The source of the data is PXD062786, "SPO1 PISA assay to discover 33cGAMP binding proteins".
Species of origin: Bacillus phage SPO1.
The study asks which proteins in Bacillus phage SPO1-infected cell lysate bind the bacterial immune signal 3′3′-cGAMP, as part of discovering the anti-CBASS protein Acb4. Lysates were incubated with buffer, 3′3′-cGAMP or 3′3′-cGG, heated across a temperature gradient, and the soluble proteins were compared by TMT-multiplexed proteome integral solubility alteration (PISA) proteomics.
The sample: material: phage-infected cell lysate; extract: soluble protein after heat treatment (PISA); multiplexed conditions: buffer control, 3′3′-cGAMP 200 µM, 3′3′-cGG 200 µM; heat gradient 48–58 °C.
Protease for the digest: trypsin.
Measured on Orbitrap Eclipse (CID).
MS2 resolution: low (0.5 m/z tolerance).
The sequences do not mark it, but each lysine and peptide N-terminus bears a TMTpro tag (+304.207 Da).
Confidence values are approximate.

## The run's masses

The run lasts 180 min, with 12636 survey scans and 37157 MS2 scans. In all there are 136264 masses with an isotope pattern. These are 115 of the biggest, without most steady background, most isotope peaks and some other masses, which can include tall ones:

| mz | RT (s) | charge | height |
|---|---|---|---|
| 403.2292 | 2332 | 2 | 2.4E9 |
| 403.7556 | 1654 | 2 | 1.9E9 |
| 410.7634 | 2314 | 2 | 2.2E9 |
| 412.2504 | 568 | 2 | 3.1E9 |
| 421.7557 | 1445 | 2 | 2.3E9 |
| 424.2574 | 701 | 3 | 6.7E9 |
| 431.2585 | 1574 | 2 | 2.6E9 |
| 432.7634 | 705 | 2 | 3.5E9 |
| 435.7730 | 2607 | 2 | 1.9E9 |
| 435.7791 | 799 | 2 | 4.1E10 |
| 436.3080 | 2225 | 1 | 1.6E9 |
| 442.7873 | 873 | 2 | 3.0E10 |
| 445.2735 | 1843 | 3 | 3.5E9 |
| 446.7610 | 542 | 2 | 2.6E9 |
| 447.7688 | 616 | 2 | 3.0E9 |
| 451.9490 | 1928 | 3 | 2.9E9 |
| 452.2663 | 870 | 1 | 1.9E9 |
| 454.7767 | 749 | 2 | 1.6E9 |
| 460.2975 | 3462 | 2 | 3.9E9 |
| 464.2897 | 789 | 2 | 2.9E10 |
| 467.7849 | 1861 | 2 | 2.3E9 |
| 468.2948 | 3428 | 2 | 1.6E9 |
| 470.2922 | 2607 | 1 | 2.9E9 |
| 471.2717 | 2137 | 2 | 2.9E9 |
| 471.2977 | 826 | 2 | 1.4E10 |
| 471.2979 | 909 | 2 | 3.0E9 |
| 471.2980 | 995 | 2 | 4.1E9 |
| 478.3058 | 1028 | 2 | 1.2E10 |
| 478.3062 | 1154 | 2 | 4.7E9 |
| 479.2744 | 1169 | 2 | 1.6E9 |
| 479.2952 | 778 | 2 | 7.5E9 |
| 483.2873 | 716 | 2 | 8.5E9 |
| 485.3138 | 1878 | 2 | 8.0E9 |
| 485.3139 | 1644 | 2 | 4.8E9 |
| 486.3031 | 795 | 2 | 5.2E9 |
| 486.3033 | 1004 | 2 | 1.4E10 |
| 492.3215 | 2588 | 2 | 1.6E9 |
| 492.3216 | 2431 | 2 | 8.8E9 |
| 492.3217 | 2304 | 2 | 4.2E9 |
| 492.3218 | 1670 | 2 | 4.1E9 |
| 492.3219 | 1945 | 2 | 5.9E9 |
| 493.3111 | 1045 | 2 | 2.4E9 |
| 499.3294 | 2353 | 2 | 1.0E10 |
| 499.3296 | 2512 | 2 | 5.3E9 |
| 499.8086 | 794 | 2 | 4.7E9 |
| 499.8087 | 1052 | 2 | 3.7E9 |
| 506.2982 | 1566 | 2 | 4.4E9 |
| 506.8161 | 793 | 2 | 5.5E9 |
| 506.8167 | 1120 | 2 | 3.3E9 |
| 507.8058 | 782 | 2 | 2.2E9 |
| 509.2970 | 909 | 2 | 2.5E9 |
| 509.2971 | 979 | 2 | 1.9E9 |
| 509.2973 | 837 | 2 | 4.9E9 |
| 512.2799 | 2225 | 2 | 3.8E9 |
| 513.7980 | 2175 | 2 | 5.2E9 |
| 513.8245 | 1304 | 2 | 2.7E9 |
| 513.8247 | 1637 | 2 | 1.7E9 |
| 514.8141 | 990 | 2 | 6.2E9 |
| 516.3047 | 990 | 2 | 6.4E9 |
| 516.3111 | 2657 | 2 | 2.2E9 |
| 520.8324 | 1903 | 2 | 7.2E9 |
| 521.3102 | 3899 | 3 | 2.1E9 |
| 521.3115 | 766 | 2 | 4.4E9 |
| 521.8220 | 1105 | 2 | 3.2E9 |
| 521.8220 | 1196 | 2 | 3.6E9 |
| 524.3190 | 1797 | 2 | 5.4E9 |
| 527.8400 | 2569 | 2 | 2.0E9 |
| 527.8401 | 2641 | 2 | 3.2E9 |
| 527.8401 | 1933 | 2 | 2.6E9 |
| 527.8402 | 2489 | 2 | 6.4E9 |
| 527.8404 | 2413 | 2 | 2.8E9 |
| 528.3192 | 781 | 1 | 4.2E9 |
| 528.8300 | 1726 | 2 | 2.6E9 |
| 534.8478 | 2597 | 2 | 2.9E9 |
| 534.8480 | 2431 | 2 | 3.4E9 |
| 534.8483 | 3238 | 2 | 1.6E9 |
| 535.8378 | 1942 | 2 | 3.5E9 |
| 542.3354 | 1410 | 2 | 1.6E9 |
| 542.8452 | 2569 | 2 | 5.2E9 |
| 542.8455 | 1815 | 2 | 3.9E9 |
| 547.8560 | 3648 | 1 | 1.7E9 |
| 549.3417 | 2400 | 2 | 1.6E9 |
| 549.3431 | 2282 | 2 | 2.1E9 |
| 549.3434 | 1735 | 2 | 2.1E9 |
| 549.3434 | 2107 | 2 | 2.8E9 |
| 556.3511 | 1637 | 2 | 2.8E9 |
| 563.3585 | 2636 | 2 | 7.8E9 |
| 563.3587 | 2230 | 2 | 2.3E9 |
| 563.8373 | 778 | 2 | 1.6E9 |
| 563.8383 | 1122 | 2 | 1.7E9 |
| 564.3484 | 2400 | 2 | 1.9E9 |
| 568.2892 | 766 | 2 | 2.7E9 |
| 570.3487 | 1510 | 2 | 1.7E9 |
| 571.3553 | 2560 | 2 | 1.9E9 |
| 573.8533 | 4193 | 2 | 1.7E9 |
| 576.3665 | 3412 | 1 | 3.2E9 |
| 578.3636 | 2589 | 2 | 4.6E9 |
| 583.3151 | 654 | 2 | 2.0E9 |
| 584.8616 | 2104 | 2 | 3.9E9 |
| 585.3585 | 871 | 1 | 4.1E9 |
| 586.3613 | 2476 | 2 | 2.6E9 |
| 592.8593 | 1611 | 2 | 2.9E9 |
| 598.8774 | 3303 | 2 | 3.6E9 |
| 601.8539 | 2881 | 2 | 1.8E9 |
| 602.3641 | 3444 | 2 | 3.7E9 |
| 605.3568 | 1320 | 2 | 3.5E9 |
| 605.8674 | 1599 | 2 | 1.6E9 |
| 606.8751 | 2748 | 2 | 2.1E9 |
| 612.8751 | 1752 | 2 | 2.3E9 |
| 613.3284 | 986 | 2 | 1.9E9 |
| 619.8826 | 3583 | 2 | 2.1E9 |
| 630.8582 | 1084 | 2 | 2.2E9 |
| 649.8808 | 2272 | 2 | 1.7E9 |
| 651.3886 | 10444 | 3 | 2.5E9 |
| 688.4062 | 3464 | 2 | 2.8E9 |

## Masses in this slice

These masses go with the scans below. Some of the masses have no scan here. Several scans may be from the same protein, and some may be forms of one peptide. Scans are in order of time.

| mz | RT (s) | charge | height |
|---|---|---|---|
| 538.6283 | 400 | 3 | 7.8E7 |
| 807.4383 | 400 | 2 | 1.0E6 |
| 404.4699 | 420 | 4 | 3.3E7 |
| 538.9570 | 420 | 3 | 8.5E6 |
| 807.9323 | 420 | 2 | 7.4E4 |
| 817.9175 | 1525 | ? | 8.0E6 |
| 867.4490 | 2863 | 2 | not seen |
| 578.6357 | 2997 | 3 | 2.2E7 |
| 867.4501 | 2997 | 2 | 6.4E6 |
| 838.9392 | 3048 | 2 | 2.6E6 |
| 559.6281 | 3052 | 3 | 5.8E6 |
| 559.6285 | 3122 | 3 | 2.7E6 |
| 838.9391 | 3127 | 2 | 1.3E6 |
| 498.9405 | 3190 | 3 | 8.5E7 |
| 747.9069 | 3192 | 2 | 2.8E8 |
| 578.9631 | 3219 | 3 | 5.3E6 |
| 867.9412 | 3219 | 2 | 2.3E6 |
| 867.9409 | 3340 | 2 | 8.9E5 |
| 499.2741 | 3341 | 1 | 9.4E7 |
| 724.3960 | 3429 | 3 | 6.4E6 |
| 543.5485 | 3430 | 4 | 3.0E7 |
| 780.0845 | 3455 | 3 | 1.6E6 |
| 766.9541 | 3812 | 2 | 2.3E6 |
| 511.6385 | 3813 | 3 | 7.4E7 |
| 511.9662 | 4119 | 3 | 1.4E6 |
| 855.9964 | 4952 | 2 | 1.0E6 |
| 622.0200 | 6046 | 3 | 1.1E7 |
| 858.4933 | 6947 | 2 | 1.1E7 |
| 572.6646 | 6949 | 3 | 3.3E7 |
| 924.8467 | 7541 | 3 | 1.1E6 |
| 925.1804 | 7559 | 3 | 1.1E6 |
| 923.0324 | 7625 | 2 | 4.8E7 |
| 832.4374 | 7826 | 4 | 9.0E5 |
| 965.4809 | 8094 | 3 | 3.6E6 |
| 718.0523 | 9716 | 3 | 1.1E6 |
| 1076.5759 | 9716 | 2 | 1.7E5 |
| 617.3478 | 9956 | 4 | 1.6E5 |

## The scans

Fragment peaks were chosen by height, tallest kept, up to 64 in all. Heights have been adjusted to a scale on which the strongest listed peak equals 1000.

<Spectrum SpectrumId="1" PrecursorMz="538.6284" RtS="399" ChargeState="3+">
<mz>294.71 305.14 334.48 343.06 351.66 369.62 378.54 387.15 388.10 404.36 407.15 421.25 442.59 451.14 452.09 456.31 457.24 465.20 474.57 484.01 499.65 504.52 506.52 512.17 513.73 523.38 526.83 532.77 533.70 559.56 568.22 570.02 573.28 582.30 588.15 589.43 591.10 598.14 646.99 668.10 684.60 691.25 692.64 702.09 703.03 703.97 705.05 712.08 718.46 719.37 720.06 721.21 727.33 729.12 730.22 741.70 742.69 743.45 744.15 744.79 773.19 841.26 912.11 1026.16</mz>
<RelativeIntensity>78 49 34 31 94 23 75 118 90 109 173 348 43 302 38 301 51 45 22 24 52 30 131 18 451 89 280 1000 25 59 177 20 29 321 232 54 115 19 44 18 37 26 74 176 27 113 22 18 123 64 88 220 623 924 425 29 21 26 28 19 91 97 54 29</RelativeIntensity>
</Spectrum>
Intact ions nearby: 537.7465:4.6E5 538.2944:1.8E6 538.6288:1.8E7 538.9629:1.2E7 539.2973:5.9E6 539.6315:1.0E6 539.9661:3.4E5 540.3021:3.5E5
Plausible peptides: {"NNGGGHANHK": "99%"}
Fragment assignments:
y(3) 2+	351.66
y(4) 2+	387.15
b(6) 2+	421.25
y(1)	451.14
y(1) isotope	452.09
y(6) 2+	484.01
b(8) 2+	513.73
precursor-H2O 3+	532.77
b(9) 2+	582.30
y(2)	588.15
b(4)	646.99
y(3)	702.09
y(3) isotope	703.03
b(5)	703.97
b(5) isotope	705.05
y(4)	773.19
b(6)	841.26
b(7)	912.11
b(8)	1026.16

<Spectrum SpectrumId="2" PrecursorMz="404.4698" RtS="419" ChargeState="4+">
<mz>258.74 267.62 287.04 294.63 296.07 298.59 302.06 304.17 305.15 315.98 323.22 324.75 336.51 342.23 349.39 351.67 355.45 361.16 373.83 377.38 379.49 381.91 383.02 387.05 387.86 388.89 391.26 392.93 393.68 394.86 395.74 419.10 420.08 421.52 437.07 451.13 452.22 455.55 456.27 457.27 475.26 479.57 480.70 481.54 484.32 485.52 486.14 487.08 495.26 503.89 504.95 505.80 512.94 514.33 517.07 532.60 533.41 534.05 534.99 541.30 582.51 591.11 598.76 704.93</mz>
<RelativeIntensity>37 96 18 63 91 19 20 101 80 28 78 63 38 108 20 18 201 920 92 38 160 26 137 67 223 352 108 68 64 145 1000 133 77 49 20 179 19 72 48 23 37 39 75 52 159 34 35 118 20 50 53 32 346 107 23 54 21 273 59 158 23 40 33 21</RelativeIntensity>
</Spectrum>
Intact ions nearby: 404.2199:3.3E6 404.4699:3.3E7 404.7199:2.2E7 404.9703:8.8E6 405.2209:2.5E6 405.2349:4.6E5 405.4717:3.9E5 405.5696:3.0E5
Plausible peptides: {"NN(deam)GGGHANHK": "90%", "N(deam)NGGGHANHK": "5%"}
These differ only in where the modification sits.
Fragment assignments, assuming the first:
y(5) 3+	304.17
y(7) 3+	342.23
y(8) 3+	361.16
b(9) 3+	388.89
a(1)	391.26
b(1)	419.10
y(1)	451.13
y(1) isotope	452.22
y(6) 2+	484.32
y(7) 2+	512.94
b(8) 2+	514.33
b(2)	534.05
b(2) isotope	534.99
y(8) 2+	541.30
b(3)	591.11

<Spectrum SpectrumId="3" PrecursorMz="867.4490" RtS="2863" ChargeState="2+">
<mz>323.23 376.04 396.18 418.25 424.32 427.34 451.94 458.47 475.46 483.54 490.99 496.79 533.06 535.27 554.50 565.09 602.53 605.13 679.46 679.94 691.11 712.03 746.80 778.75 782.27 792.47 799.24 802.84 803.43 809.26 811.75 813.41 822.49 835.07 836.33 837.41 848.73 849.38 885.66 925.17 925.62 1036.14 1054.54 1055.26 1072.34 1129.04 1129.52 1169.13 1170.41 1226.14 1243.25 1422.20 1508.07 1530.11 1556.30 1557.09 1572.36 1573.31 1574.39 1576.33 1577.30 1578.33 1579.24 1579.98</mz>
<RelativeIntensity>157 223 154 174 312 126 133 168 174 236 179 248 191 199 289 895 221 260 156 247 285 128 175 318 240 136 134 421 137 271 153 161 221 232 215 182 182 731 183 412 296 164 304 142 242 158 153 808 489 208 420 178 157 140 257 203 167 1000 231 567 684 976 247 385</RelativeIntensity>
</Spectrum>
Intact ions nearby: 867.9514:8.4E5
Plausible peptides: {"GENGFGSTDNK": "98%"}
Fragment assignments:
b(2)	490.99
y(2)	565.09
b(3)	605.13
y(3)	679.94
b(5)	809.26
y(6)	925.17
b(8)-H2O	1036.14
b(8)	1054.54
y(7)-NH3	1055.26
y(7)	1072.34
y(8)	1129.52
b(9)	1169.13
y(9)	1243.25

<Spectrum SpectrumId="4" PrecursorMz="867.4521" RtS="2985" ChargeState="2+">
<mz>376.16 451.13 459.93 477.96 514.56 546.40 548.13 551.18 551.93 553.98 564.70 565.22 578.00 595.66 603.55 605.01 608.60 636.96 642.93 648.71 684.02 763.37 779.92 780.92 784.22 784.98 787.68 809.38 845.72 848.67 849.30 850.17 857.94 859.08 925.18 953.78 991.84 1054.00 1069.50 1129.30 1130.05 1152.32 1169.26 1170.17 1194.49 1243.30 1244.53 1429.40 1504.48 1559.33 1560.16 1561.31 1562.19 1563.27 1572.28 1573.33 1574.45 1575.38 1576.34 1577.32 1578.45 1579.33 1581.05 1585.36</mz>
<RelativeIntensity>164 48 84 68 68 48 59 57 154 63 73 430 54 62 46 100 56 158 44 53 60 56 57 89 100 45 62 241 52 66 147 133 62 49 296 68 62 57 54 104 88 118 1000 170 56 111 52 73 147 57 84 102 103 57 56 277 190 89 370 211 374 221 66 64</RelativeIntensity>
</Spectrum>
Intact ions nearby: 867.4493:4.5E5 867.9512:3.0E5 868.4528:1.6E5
Same precursor as scan 3, but 2 min later. Shared peaks include that scan's b(3), b(5), b(9), y(6), y(8) and y(9).
Plausible peptides: {"GENGFGSTDNK": "95%"}
Fragment assignments:
y(1)	451.13
y(2)-NH3	548.13
y(2) or y(8) 2+	565.22
b(3)	605.01
b(5)	809.38
b(6)-NH3	849.30
y(6)	925.18
y(8)	1129.30
b(9)-NH3	1152.32
b(9)	1169.26
b(9) isotope	1170.17
y(9)	1243.30

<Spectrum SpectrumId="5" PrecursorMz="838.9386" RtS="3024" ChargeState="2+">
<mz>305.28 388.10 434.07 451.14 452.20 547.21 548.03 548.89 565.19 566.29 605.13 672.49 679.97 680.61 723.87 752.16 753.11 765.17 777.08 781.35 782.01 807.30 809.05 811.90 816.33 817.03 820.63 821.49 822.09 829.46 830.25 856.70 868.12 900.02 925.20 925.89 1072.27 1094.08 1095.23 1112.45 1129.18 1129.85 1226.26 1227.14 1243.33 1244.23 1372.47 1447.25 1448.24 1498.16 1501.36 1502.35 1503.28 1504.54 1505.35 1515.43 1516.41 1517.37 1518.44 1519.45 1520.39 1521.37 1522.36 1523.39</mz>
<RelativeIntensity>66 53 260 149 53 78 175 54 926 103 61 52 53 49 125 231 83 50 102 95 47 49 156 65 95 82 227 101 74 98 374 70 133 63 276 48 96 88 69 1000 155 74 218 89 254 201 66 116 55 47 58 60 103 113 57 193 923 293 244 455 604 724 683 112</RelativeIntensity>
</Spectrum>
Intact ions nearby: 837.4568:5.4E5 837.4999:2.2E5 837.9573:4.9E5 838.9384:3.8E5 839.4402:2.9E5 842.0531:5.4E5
Against scan 3, this peptide measures about 57.02 Da lighter. The peaks in common include scan 3's y(2), y(3), y(6), y(7), y(8) and y(9). Shifted by that mass: scan 3's b(2) to 434.07 (b(1) here), b(3) to 548.03 (b(2) here), b(5) to 752.16 (b(4) here), b(9) to 1112.45 (b(8) here).
Plausible peptides: {"ENGFGSTDNK": "99%"}
Fragment assignments:
b(1)	434.07
y(1)	451.14
y(1) isotope	452.20
y(2)-H2O	547.21
b(2)	548.03
b(2) isotope	548.89
y(2)	565.19
y(2) isotope	566.29
b(3)	605.13
y(3)	679.97
b(4)	752.16
b(4) isotope	753.11
y(4)	781.35
b(5)	809.05
precursor-H2O 2+	829.46
y(5)	868.12
y(6)	925.20
y(7)	1072.27
b(8)	1112.45
y(8)	1129.18
b(9)	1226.26
b(9) isotope	1227.14
y(9)	1243.33
y(9) isotope	1244.23

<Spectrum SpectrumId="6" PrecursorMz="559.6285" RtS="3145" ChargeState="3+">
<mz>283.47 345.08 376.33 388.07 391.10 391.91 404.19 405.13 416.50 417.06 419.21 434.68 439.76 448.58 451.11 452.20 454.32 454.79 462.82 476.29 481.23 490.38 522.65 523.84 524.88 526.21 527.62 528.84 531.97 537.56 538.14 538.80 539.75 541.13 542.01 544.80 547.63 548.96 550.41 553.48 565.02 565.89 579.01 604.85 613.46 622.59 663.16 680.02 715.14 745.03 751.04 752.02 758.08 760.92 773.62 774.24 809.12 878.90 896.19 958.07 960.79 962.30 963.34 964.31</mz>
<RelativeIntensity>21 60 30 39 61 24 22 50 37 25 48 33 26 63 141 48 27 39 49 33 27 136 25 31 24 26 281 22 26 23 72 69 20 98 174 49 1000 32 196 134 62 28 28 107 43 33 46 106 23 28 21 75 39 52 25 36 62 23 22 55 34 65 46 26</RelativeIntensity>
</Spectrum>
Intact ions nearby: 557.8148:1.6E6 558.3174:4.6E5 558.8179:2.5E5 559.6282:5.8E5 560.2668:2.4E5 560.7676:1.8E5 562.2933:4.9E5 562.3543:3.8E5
Same neutral mass as scan 5, at another charge, but 2 min later. Recurring here: that scan's b(4), b(5), y(1) and y(3).
Plausible peptides: {"ENGFGSTDNK": "99%"}
Fragment assignments:
y(1)	451.11
y(1) isotope	452.20
b(7)-H2O 2+ or b(7)-NH3 2+	490.38
y(7)-H2O 2+	527.62
b(8)-H2O 2+	547.63
precursor-H2O 3+	553.48
b(3) or b(9)-H2O 2+	604.85
y(3)	680.02
b(4)	752.02
b(5)	809.12
b(6)	896.19

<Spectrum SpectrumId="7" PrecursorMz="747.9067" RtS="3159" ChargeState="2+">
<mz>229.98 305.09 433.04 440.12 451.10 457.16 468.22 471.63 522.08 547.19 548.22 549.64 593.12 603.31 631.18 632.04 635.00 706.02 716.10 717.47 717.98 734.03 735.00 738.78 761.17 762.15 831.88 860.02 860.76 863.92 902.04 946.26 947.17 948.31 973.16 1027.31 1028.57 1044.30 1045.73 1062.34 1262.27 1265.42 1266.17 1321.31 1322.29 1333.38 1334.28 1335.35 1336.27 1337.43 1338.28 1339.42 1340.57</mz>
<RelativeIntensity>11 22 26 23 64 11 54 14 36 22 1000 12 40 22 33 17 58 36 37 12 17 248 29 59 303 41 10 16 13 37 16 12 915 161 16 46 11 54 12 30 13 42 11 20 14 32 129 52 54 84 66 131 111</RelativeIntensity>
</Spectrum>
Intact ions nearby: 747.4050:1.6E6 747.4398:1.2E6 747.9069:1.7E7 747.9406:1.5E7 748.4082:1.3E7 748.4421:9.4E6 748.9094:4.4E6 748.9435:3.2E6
Plausible peptides: {"YYSNDPK": "85%", "something else": "15%"}
Fragment assignments:
a(1)	440.12
y(1)	451.10
b(1)	468.22
y(2)	548.22
a(2)	603.31
b(2)	631.18
b(2) isotope	632.04
precursor-H2O 2+	738.78
b(5)	947.17
b(5) isotope	948.31
b(6)	1044.30

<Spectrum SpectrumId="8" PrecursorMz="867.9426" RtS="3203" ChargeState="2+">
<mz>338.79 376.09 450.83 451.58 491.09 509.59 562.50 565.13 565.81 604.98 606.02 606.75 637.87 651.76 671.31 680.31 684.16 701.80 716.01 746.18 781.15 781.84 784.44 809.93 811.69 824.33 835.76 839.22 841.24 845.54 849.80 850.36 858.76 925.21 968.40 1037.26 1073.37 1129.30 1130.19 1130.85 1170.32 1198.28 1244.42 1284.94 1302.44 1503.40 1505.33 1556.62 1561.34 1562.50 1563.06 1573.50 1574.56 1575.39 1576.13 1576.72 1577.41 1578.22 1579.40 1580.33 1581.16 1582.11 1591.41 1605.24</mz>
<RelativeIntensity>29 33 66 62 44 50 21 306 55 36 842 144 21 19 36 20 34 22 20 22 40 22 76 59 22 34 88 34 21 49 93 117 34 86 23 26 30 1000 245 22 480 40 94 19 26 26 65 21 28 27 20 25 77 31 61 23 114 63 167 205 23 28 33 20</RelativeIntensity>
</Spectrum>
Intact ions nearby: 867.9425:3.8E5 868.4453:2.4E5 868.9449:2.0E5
Compared with scan 3, this peptide measures about 0.99 Da heavier. Shared peaks include that scan's b(2), y(2), y(3), y(6) and y(8).
Plausible peptides: {"GEN(deam)GFGSTDNK": "85%", "something else": "15%"}
Fragment assignments:
b(2)	491.09
y(2)	565.13
b(3)	606.02
y(3)	680.31
y(4)	781.15
a(6)	839.22
y(5)-H2O or b(6)-NH3	850.36
precursor-H2O 2+	858.76
y(6)	925.21
b(8)-H2O	1037.26
y(8)	1129.30
y(8) isotope	1130.19
b(9)	1170.32
y(9)	1244.42

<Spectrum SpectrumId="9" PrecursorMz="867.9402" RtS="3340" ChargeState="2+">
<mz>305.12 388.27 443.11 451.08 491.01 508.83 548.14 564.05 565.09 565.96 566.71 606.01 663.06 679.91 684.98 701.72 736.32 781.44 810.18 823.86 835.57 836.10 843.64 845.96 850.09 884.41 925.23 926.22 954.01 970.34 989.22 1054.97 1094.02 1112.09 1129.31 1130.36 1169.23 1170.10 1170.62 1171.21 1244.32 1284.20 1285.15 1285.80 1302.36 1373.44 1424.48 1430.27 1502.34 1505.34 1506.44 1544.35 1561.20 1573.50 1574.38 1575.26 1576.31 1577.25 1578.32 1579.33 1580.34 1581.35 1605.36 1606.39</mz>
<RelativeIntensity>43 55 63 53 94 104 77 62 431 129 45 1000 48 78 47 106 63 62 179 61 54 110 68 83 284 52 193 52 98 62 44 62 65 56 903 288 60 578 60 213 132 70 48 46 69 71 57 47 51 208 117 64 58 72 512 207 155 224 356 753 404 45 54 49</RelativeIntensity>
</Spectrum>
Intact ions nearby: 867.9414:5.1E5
The same precursor as scan 8, but 2 min later. Recurring here: that scan's b(2), b(3), b(9), y(2), y(6), y(8) and y(9).
Plausible peptides: {"GEN(deam)GFGSTDNK": "98%"}
Fragment assignments:
y(1)	451.08
b(2)	491.01
y(2)-NH3	548.14
y(2)	565.09
y(2) isotope	565.96
b(3)	606.01
b(4)	663.06
b(5)	810.18
b(6)-NH3	850.09
y(6)	925.23
y(8)	1129.31
y(8) isotope	1130.36
b(9)	1170.10
y(9)	1244.32
b(10)	1284.20
b(10) isotope	1285.15
y(10)	1373.44

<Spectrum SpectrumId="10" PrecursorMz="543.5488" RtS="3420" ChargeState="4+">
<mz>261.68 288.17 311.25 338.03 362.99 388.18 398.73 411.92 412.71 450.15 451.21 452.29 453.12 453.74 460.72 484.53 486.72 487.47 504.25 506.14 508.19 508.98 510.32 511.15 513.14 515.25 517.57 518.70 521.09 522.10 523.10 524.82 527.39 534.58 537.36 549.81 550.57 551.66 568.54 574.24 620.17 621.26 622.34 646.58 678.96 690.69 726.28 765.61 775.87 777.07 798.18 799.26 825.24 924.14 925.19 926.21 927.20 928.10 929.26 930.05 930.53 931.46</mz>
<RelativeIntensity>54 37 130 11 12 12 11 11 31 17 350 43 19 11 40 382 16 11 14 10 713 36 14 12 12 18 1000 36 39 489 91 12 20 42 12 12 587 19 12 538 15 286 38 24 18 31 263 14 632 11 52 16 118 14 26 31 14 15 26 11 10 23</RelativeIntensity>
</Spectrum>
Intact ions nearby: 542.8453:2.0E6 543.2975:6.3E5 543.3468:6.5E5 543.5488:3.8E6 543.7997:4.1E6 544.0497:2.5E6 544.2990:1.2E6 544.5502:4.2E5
Plausible peptides: {"HEIEGHEPM(ox)AVVAK": "99%"}
Fragment assignments:
y(2) 2+	261.68
y(3) 2+	311.25
y(1)	451.21
y(1) isotope	452.29
b(10) 3+	484.53
b(11) 3+	517.57
y(2)	522.10
y(2) isotope	523.10
b(12) 3+	550.57
y(3)	621.26
y(3) isotope	622.34
b(9) 2+	690.69
b(10) 2+	726.28
b(11) 2+	775.87
b(12) 2+	825.24

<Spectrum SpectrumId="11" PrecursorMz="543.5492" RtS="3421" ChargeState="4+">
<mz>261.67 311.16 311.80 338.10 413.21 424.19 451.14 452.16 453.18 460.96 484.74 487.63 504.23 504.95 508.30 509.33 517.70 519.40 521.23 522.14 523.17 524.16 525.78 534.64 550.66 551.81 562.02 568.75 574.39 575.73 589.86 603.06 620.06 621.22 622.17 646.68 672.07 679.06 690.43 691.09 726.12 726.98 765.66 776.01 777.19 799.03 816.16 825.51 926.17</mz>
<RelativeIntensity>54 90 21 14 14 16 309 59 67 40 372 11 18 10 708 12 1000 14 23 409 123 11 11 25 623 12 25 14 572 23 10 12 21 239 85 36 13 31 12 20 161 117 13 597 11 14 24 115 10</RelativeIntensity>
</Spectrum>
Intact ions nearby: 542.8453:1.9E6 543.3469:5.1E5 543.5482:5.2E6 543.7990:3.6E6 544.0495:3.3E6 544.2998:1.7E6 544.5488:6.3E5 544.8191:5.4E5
Same precursor as scan 10 and at about the same time. The peaks in common include that scan's b(11) 3+, b(12) 2+, b(12) 3+, y(1), y(2), y(2) 2+, y(3) and y(3) 2+.
Plausible peptides: {"HEIEGHEPM(ox)AVVAK": "99%"}
Fragment assignments:
y(2) 2+	261.67
y(3) 2+	311.16
y(1)	451.14
y(1) isotope	452.16
b(10) 3+	484.74
b(11) 3+	517.70
y(2)	522.14
y(2) isotope	523.17
b(12) 3+	550.66
b(13) 3+	574.39
y(3)	621.22
y(3) isotope	622.17
b(10) 2+	726.12
b(11) 2+	776.01
b(12)-H2O 2+	816.16
b(12) 2+	825.51

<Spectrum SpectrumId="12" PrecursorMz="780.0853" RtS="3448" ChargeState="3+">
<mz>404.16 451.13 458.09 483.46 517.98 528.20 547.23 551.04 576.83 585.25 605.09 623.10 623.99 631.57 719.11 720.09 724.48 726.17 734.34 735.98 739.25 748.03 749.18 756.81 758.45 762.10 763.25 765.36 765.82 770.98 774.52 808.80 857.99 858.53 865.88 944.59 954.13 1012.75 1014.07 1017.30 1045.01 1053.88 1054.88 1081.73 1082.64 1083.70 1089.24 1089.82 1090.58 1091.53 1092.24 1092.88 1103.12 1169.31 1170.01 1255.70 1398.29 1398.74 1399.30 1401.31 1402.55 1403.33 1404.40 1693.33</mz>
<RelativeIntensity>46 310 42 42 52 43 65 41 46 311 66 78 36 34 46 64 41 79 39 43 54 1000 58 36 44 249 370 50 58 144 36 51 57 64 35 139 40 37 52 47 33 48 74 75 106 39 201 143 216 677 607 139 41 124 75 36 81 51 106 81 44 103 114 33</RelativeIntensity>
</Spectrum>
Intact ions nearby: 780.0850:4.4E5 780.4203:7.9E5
Plausible peptides: {"GENGFGSTDNKGDK": "90%"}
Fragment assignments:
y(1)	451.13
b(9) 2+	585.25
y(3)	623.10
y(3) isotope	623.99
y(9) 2+	765.36
b(13) 2+	944.59
b(9)	1169.31

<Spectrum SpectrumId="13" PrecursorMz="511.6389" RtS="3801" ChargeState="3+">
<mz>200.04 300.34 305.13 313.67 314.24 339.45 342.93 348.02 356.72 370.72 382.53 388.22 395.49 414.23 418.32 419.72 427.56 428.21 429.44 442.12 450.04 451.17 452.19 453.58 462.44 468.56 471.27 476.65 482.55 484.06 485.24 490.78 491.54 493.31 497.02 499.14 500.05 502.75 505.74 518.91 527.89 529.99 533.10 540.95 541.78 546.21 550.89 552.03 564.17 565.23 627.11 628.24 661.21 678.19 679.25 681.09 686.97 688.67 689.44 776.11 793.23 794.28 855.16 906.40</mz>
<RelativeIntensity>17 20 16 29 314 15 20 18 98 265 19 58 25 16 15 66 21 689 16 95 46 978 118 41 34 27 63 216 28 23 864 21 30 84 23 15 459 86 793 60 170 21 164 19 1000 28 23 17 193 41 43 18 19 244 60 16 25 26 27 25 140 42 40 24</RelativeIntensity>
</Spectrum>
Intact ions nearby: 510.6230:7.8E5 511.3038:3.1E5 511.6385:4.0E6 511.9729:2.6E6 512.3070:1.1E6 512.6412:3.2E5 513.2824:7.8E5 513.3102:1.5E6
Plausible peptides: {"HANLDNLK": "99%"}
Fragment assignments:
b(3) 2+	314.24
b(4) 2+	370.72
b(5) 2+	428.21
b(1)	442.12
y(1)	451.17
y(1) isotope	452.19
y(5) 2+	453.58
b(6)-NH3 2+ or b(6)-H2O 2+	476.65
b(6) 2+	485.24
precursor-H2O 3+	505.74
b(7)-NH3 2+ or b(7)-H2O 2+	533.10
b(7) 2+	541.78
y(2)	564.17
y(2) isotope	565.23
b(3)	627.11
b(3) isotope	628.24
y(3)	678.19
y(3) isotope	679.25
y(4)	793.23
y(4) isotope	794.28
y(5)	906.40

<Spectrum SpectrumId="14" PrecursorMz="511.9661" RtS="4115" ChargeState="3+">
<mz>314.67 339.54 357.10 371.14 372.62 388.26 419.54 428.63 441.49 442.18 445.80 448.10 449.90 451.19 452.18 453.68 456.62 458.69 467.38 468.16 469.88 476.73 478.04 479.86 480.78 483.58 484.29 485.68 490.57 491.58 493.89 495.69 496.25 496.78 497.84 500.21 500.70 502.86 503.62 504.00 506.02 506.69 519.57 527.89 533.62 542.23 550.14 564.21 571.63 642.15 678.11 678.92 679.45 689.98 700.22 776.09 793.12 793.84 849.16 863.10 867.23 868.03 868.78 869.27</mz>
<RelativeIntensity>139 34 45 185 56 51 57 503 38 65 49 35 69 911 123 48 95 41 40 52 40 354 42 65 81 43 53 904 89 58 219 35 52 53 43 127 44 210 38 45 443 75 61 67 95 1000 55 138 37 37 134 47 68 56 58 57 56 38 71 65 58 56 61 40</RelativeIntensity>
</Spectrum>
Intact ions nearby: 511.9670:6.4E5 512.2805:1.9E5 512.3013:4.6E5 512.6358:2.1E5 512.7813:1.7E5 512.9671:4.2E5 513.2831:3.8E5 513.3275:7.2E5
Compared with scan 13, the neutral mass is about 0.98 Da heavier. Recurring here: that scan's b(3) 2+, b(4) 2+, b(5) 2+, b(6) 2+, b(7) 2+, y(1), y(2) and y(3).
Plausible peptides: {"HAN(deam)LDNLK": "95%"}
Fragment assignments:
b(3) 2+	314.67
b(4) 2+	371.14
b(5) 2+	428.63
b(1)	442.18
y(1)	451.19
y(1) isotope	452.18
b(6)-H2O 2+	476.73
b(6) 2+	485.68
precursor-H2O 3+	506.02
b(7)-NH3 2+ or b(7)-H2O 2+	533.62
b(7) 2+	542.23
y(2)	564.21
y(3)	678.11
y(3) isotope	678.92

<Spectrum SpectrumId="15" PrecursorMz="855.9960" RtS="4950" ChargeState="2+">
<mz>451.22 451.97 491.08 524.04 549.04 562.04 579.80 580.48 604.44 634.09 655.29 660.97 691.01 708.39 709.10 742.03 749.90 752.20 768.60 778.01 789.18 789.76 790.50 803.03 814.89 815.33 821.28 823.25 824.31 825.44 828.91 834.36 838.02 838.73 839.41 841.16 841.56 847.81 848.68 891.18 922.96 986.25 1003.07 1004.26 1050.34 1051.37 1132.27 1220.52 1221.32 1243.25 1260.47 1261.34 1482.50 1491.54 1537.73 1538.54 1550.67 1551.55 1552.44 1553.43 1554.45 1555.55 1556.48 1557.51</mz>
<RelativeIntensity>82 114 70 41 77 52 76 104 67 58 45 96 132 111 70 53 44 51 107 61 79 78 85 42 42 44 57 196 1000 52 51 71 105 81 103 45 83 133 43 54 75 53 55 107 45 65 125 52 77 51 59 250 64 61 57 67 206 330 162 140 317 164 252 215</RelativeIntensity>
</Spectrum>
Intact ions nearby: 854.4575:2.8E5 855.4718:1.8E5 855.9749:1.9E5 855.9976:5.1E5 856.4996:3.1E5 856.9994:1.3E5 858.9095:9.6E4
Plausible peptides: {"GEGIQTLQEK": "90%"}
Fragment assignments:
y(1)	451.22
b(2)	491.08
y(2)	580.48
y(3)	708.39
y(4)	821.28
precursor-NH3 2+	847.81
y(8)	1220.52
b(9)	1260.47

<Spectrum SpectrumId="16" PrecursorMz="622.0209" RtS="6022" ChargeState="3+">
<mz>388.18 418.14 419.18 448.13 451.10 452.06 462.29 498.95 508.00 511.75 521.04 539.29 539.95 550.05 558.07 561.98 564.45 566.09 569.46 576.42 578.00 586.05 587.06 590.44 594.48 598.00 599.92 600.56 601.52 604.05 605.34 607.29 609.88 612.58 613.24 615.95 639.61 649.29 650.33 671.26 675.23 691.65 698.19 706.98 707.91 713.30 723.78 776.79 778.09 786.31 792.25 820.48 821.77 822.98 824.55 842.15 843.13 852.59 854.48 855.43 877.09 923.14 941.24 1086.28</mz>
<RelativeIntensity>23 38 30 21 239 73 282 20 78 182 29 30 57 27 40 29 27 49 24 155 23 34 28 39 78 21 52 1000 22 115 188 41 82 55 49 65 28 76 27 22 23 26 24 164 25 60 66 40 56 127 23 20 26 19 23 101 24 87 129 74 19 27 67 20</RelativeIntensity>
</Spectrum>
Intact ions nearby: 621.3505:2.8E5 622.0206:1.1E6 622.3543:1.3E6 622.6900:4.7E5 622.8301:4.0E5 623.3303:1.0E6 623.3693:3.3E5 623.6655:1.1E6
Plausible peptides: {"LPTGIHVEM(ox)DK": "99%"}
Fragment assignments:
b(1)	418.14
y(1)	451.10
y(1) isotope	452.06
b(6) 2+ or y(5)-H2O 2+	462.29
b(7) 2+	511.75
y(2)	566.09
b(8) 2+	576.42
y(9) 2+	675.23
b(10) 2+	706.98
y(3)	713.30
y(10) 2+	723.78
b(5)	786.31
y(4)	842.15
y(4) isotope	843.13
y(5)	941.24

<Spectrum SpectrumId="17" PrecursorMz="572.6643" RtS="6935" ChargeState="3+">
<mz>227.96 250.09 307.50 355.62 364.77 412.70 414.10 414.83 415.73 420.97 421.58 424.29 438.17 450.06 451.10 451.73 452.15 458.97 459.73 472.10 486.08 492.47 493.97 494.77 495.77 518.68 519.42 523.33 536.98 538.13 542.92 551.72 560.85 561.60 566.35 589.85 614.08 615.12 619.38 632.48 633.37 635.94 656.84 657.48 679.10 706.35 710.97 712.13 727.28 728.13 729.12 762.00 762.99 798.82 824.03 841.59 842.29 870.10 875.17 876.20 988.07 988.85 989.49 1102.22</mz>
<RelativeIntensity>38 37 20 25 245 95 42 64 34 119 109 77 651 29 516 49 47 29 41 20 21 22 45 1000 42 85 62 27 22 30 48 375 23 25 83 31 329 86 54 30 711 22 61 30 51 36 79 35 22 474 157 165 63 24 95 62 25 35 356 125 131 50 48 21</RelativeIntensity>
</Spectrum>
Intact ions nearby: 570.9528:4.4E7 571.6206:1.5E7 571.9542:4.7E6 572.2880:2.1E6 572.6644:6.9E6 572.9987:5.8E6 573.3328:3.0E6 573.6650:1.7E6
Plausible peptides: {"VEDNIINYK": "99%"}
Fragment assignments:
y(3) 2+	364.77
y(4)-NH3 2+	412.70
y(4) 2+	420.97
b(5) 2+	438.17
y(1)	451.10
b(6) 2+	494.77
b(7) 2+	551.72
precursor-H2O 3+	566.35
y(2)	614.08
y(2) isotope	615.12
b(8) 2+	633.37
y(8) 2+	656.84
y(3)	728.13
y(3) isotope	729.12
b(4)	762.00
b(4) isotope	762.99
b(5)	875.17
b(5) isotope	876.20

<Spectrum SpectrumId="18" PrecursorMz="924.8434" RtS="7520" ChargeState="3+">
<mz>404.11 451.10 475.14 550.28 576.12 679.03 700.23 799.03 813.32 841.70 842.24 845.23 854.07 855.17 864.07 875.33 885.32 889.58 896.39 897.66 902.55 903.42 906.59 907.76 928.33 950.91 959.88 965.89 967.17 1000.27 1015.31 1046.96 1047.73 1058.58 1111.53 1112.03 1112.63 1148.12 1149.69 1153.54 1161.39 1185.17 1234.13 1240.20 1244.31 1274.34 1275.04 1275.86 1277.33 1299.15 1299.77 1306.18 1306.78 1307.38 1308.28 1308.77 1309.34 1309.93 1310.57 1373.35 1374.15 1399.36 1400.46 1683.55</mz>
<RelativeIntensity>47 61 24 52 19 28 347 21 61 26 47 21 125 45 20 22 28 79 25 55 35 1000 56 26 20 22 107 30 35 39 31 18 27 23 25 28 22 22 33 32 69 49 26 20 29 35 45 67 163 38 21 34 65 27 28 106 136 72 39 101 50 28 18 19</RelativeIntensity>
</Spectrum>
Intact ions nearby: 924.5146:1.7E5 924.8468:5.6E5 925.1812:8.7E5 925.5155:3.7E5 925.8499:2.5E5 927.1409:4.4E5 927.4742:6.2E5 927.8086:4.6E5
Plausible peptides: {"VATYDLKPEM(ox)SAYEVK": "99%"}
Fragment assignments:
b(1)	404.11
y(1)	451.10
b(2)	475.14
y(2)	550.28
b(3)	576.12
b(7) 2+	700.23
b(9) 2+	813.32
y(4)	842.24
b(5)	854.07
b(5) isotope	855.17
y(5)-NH3	896.39
y(10) 2+	903.42
y(11) 2+	959.88
b(12) 2+	965.89
y(6)	1000.27
b(14) 2+	1112.03
y(14) 2+	1149.69
b(15) 2+	1161.39
y(15) 2+	1185.17
y(9)	1373.35

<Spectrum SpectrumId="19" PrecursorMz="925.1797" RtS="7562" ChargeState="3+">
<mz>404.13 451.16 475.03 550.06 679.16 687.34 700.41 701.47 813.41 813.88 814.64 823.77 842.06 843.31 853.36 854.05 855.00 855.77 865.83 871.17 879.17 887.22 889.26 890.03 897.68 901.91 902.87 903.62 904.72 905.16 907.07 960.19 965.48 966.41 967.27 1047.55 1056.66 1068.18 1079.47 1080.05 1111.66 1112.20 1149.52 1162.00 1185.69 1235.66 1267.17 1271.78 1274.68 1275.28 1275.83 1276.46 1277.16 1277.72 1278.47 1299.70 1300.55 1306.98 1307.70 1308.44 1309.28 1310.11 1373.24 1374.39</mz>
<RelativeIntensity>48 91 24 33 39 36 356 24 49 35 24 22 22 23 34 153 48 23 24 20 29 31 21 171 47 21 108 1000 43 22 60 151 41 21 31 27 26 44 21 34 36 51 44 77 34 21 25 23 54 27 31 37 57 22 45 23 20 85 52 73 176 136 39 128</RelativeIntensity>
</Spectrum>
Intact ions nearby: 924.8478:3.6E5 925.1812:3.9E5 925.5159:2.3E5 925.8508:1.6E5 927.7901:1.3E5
Plausible peptides: {"VATYDLKPEM(ox)SAYEVK isolated at M+1": "99%"}
Fragment assignments:
b(1)	404.13
y(1)	451.16
y(9) 2+	687.34
b(7) 2+	700.41
b(9) 2+	813.41
b(5)	854.05
b(5) isotope	855.00
y(10) 2+	903.62
y(11) 2+	960.19
b(13) 2+	1047.55
b(14) 2+	1112.20
y(14) 2+	1149.52
y(8)	1276.46

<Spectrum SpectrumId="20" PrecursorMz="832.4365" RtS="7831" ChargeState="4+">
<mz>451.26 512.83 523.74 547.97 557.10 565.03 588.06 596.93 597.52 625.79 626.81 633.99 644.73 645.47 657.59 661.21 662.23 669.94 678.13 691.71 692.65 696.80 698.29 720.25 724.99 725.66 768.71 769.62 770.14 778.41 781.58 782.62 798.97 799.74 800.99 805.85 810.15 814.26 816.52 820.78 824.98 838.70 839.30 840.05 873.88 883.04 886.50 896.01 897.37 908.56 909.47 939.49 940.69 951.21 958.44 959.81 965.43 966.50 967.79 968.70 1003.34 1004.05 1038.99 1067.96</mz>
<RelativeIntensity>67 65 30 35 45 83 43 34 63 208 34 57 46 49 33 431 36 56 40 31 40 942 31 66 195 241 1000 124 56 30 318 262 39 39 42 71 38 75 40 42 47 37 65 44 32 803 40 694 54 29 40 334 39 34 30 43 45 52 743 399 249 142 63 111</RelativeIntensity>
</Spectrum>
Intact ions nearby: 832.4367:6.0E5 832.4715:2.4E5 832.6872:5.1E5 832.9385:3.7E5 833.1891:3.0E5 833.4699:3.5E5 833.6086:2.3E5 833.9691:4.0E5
Plausible peptides: {"HDLSYGSEGAAGIDLPYYDDKK": "99%"}
Fragment assignments:
y(1)	451.26
b(9) 2+	625.79
b(10) 2+	661.21
b(11) 2+	696.80
b(12) 2+	725.66
y(9) 2+	883.04
b(15) 2+	896.01
y(10) 2+	939.49
y(11) 2+	967.79
y(12) 2+	1003.34
y(14) 2+	1067.96

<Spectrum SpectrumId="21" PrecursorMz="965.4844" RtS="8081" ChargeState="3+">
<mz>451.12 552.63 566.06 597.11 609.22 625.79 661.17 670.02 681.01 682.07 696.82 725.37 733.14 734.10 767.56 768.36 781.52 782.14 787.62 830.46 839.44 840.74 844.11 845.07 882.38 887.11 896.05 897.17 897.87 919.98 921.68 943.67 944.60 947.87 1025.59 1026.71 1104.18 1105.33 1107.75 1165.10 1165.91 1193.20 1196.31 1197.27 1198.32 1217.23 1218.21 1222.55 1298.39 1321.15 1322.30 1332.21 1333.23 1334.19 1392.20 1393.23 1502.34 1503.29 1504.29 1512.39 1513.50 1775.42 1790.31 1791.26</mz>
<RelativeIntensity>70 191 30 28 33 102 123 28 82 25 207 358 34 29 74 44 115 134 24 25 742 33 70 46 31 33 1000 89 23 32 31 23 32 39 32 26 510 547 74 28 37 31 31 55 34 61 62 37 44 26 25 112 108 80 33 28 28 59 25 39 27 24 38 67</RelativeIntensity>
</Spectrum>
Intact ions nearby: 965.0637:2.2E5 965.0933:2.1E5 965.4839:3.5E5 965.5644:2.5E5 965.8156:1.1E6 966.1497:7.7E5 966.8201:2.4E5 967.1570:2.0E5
Compared with scan 20, this peptide measures about 432.29 Da lighter. Shared peaks include that scan's b(9) 2+, b(10) 2+, b(11) 2+, b(12) 2+, b(15) 2+ and y(1).
Plausible peptides: {"HDLSYGSEGAAGIDLPYYDDK": "99%"}
Fragment assignments:
y(1)	451.12
y(6) 2+	552.63
y(2)	566.06
b(8) 2+	597.11
y(7) 2+	609.22
b(9) 2+	625.79
b(10) 2+	661.17
b(3)	670.02
y(3)	681.01
y(3) isotope	682.07
b(11) 2+	696.82
b(12) 2+	725.37
b(13) 2+	782.14
b(14) 2+	839.44
y(4)	844.11
y(4) isotope	845.07
b(15) 2+	896.05
b(17) 2+	1025.59
y(6)	1104.18
b(8)	1193.20
y(7)	1217.23
b(10)	1321.15
b(10) isotope	1322.30
y(8)	1332.21
y(8) isotope	1333.23
b(11)	1392.20
b(11) isotope	1393.23
y(10)	1502.34

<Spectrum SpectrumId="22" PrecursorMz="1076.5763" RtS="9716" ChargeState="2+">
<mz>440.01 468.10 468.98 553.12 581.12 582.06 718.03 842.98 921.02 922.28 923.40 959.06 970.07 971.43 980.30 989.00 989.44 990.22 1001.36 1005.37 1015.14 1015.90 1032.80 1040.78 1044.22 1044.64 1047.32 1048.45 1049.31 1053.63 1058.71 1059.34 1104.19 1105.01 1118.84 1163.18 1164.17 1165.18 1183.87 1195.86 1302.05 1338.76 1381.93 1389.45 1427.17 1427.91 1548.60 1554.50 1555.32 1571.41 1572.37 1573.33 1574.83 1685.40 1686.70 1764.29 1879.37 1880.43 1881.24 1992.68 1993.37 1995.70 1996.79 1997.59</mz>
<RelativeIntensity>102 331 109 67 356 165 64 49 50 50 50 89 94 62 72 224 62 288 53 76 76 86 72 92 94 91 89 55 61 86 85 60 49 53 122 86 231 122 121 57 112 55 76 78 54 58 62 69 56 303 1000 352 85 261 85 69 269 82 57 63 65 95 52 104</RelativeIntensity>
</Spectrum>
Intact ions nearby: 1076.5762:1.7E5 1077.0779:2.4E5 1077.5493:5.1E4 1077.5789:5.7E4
Plausible peptides: {"YIPLQEDGTISLEDVR": "90%"}
Fragment assignments:
a(1)	440.01
b(1)	468.10
b(1) isotope	468.98
a(2)	553.12
b(2)	581.12
b(2) isotope	582.06
y(6)	718.03
y(15) 2+	842.98
y(9)-H2O	971.43
y(9)	989.44
y(10)	1104.19
b(7)	1163.18
y(14)-NH3	1554.50
y(14)-NH3 isotope	1555.32
y(14)	1571.41

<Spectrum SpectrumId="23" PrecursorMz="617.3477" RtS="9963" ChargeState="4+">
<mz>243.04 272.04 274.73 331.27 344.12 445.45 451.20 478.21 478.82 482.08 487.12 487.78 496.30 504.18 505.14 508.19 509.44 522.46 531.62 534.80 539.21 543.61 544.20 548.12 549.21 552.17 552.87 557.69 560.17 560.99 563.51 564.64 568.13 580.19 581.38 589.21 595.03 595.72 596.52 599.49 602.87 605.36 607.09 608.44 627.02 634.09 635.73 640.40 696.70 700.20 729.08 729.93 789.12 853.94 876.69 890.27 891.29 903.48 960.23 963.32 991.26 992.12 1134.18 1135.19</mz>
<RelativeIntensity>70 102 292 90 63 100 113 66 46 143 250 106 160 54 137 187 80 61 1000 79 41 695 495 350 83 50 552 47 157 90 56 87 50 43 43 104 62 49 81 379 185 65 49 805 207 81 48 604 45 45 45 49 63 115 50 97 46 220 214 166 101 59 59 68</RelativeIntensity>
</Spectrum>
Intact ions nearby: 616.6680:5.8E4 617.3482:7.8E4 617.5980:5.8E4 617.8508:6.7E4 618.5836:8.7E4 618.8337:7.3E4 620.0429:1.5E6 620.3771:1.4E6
Plausible peptides: {"YPLQTEENLENAVLPK": "60%", "something else": "40%"}
Fragment assignments:
y(2) 2+	274.73
y(3) 2+	331.27
y(1)	451.20
y(2)	548.12
y(2) isotope	549.21
b(8) 2+	640.40
b(12) 2+	853.94
b(13) 2+	903.48
b(14) 2+	960.23
y(15)-H2O 2+	991.26

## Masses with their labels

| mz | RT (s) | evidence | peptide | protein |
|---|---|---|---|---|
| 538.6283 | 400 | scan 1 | NNGGGHANHK | - |
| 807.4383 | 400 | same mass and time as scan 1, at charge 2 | NNGGGHANHK | - |
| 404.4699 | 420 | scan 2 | NN(deam)GGGHANHK (site uncertain) | - |
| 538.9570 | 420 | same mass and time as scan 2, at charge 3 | NN(deam)GGGHANHK (site uncertain) | - |
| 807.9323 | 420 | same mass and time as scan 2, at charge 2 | NN(deam)GGGHANHK (site uncertain) | - |
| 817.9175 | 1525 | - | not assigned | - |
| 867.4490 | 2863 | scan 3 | GENGFGSTDNK | dUTP diphosphatase (B6V2T0) |
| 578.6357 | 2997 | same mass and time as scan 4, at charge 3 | GENGFGSTDNK | dUTP diphosphatase (B6V2T0) |
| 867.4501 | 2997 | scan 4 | GENGFGSTDNK | dUTP diphosphatase (B6V2T0) |
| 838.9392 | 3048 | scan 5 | ENGFGSTDNK | dUTP diphosphatase (B6V2T0) |
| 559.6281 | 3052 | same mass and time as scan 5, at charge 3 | ENGFGSTDNK | dUTP diphosphatase (B6V2T0) |
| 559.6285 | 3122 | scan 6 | ENGFGSTDNK | dUTP diphosphatase (B6V2T0) |
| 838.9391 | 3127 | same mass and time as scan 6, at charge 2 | ENGFGSTDNK | dUTP diphosphatase (B6V2T0) |
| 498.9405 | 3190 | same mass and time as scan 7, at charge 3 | YYSNDPK | dUTP diphosphatase (B6V2T0) |
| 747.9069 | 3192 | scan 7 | YYSNDPK | dUTP diphosphatase (B6V2T0) |
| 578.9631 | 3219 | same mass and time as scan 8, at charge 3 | GEN(deam)GFGSTDNK | dUTP diphosphatase (B6V2T0) |
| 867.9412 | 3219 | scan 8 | GEN(deam)GFGSTDNK | dUTP diphosphatase (B6V2T0) |
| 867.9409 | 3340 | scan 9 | GEN(deam)GFGSTDNK | dUTP diphosphatase (B6V2T0) |
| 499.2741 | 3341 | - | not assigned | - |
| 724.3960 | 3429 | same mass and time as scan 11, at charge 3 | HEIEGHEPM(ox)AVVAK | - |
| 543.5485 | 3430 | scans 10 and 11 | HEIEGHEPM(ox)AVVAK | - |
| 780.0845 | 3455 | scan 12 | GENGFGSTDNKGDK | dUTP diphosphatase (B6V2T0) |
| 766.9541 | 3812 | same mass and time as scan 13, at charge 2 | HANLDNLK | dUTP diphosphatase (B6V2T0) |
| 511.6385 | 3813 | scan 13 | HANLDNLK | dUTP diphosphatase (B6V2T0) |
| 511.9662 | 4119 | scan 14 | HAN(deam)LDNLK | dUTP diphosphatase (B6V2T0) |
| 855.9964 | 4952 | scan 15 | GEGIQTLQEK | - |
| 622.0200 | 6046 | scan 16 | LPTGIHVEM(ox)DK | dUTP diphosphatase (B6V2T0) |
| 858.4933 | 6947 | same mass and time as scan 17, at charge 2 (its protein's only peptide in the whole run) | VEDNIINYK | Gp14.2 (B6V2Q4) (rests on one peptide) |
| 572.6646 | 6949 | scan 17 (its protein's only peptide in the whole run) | VEDNIINYK | Gp14.2 (B6V2Q4) (rests on one peptide) |
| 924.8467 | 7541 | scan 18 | VATYDLKPEM(ox)SAYEVK | - |
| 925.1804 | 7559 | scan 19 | VATYDLKPEM(ox)SAYEVK isolated at M+1 | - |
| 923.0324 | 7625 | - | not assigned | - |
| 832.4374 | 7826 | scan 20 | HDLSYGSEGAAGIDLPYYDDKK | dUTP diphosphatase (B6V2T0) |
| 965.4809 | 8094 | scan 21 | HDLSYGSEGAAGIDLPYYDDK | dUTP diphosphatase (B6V2T0) |
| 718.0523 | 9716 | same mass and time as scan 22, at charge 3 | YIPLQEDGTISLEDVR | - |
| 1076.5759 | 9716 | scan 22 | YIPLQEDGTISLEDVR | - |
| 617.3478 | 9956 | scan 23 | YPLQTEENLENAVLPK (uncertain) | - |

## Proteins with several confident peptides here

- Scans 3, 4, 5, 6, 7, 8, 9, 12, 13, 14, 16, 20 and 21: 8 peptides of dUTP diphosphatase (22.1, B6V2T0). These scans cover residues 9-45, 65-75 and 155-168 of its 171 residues.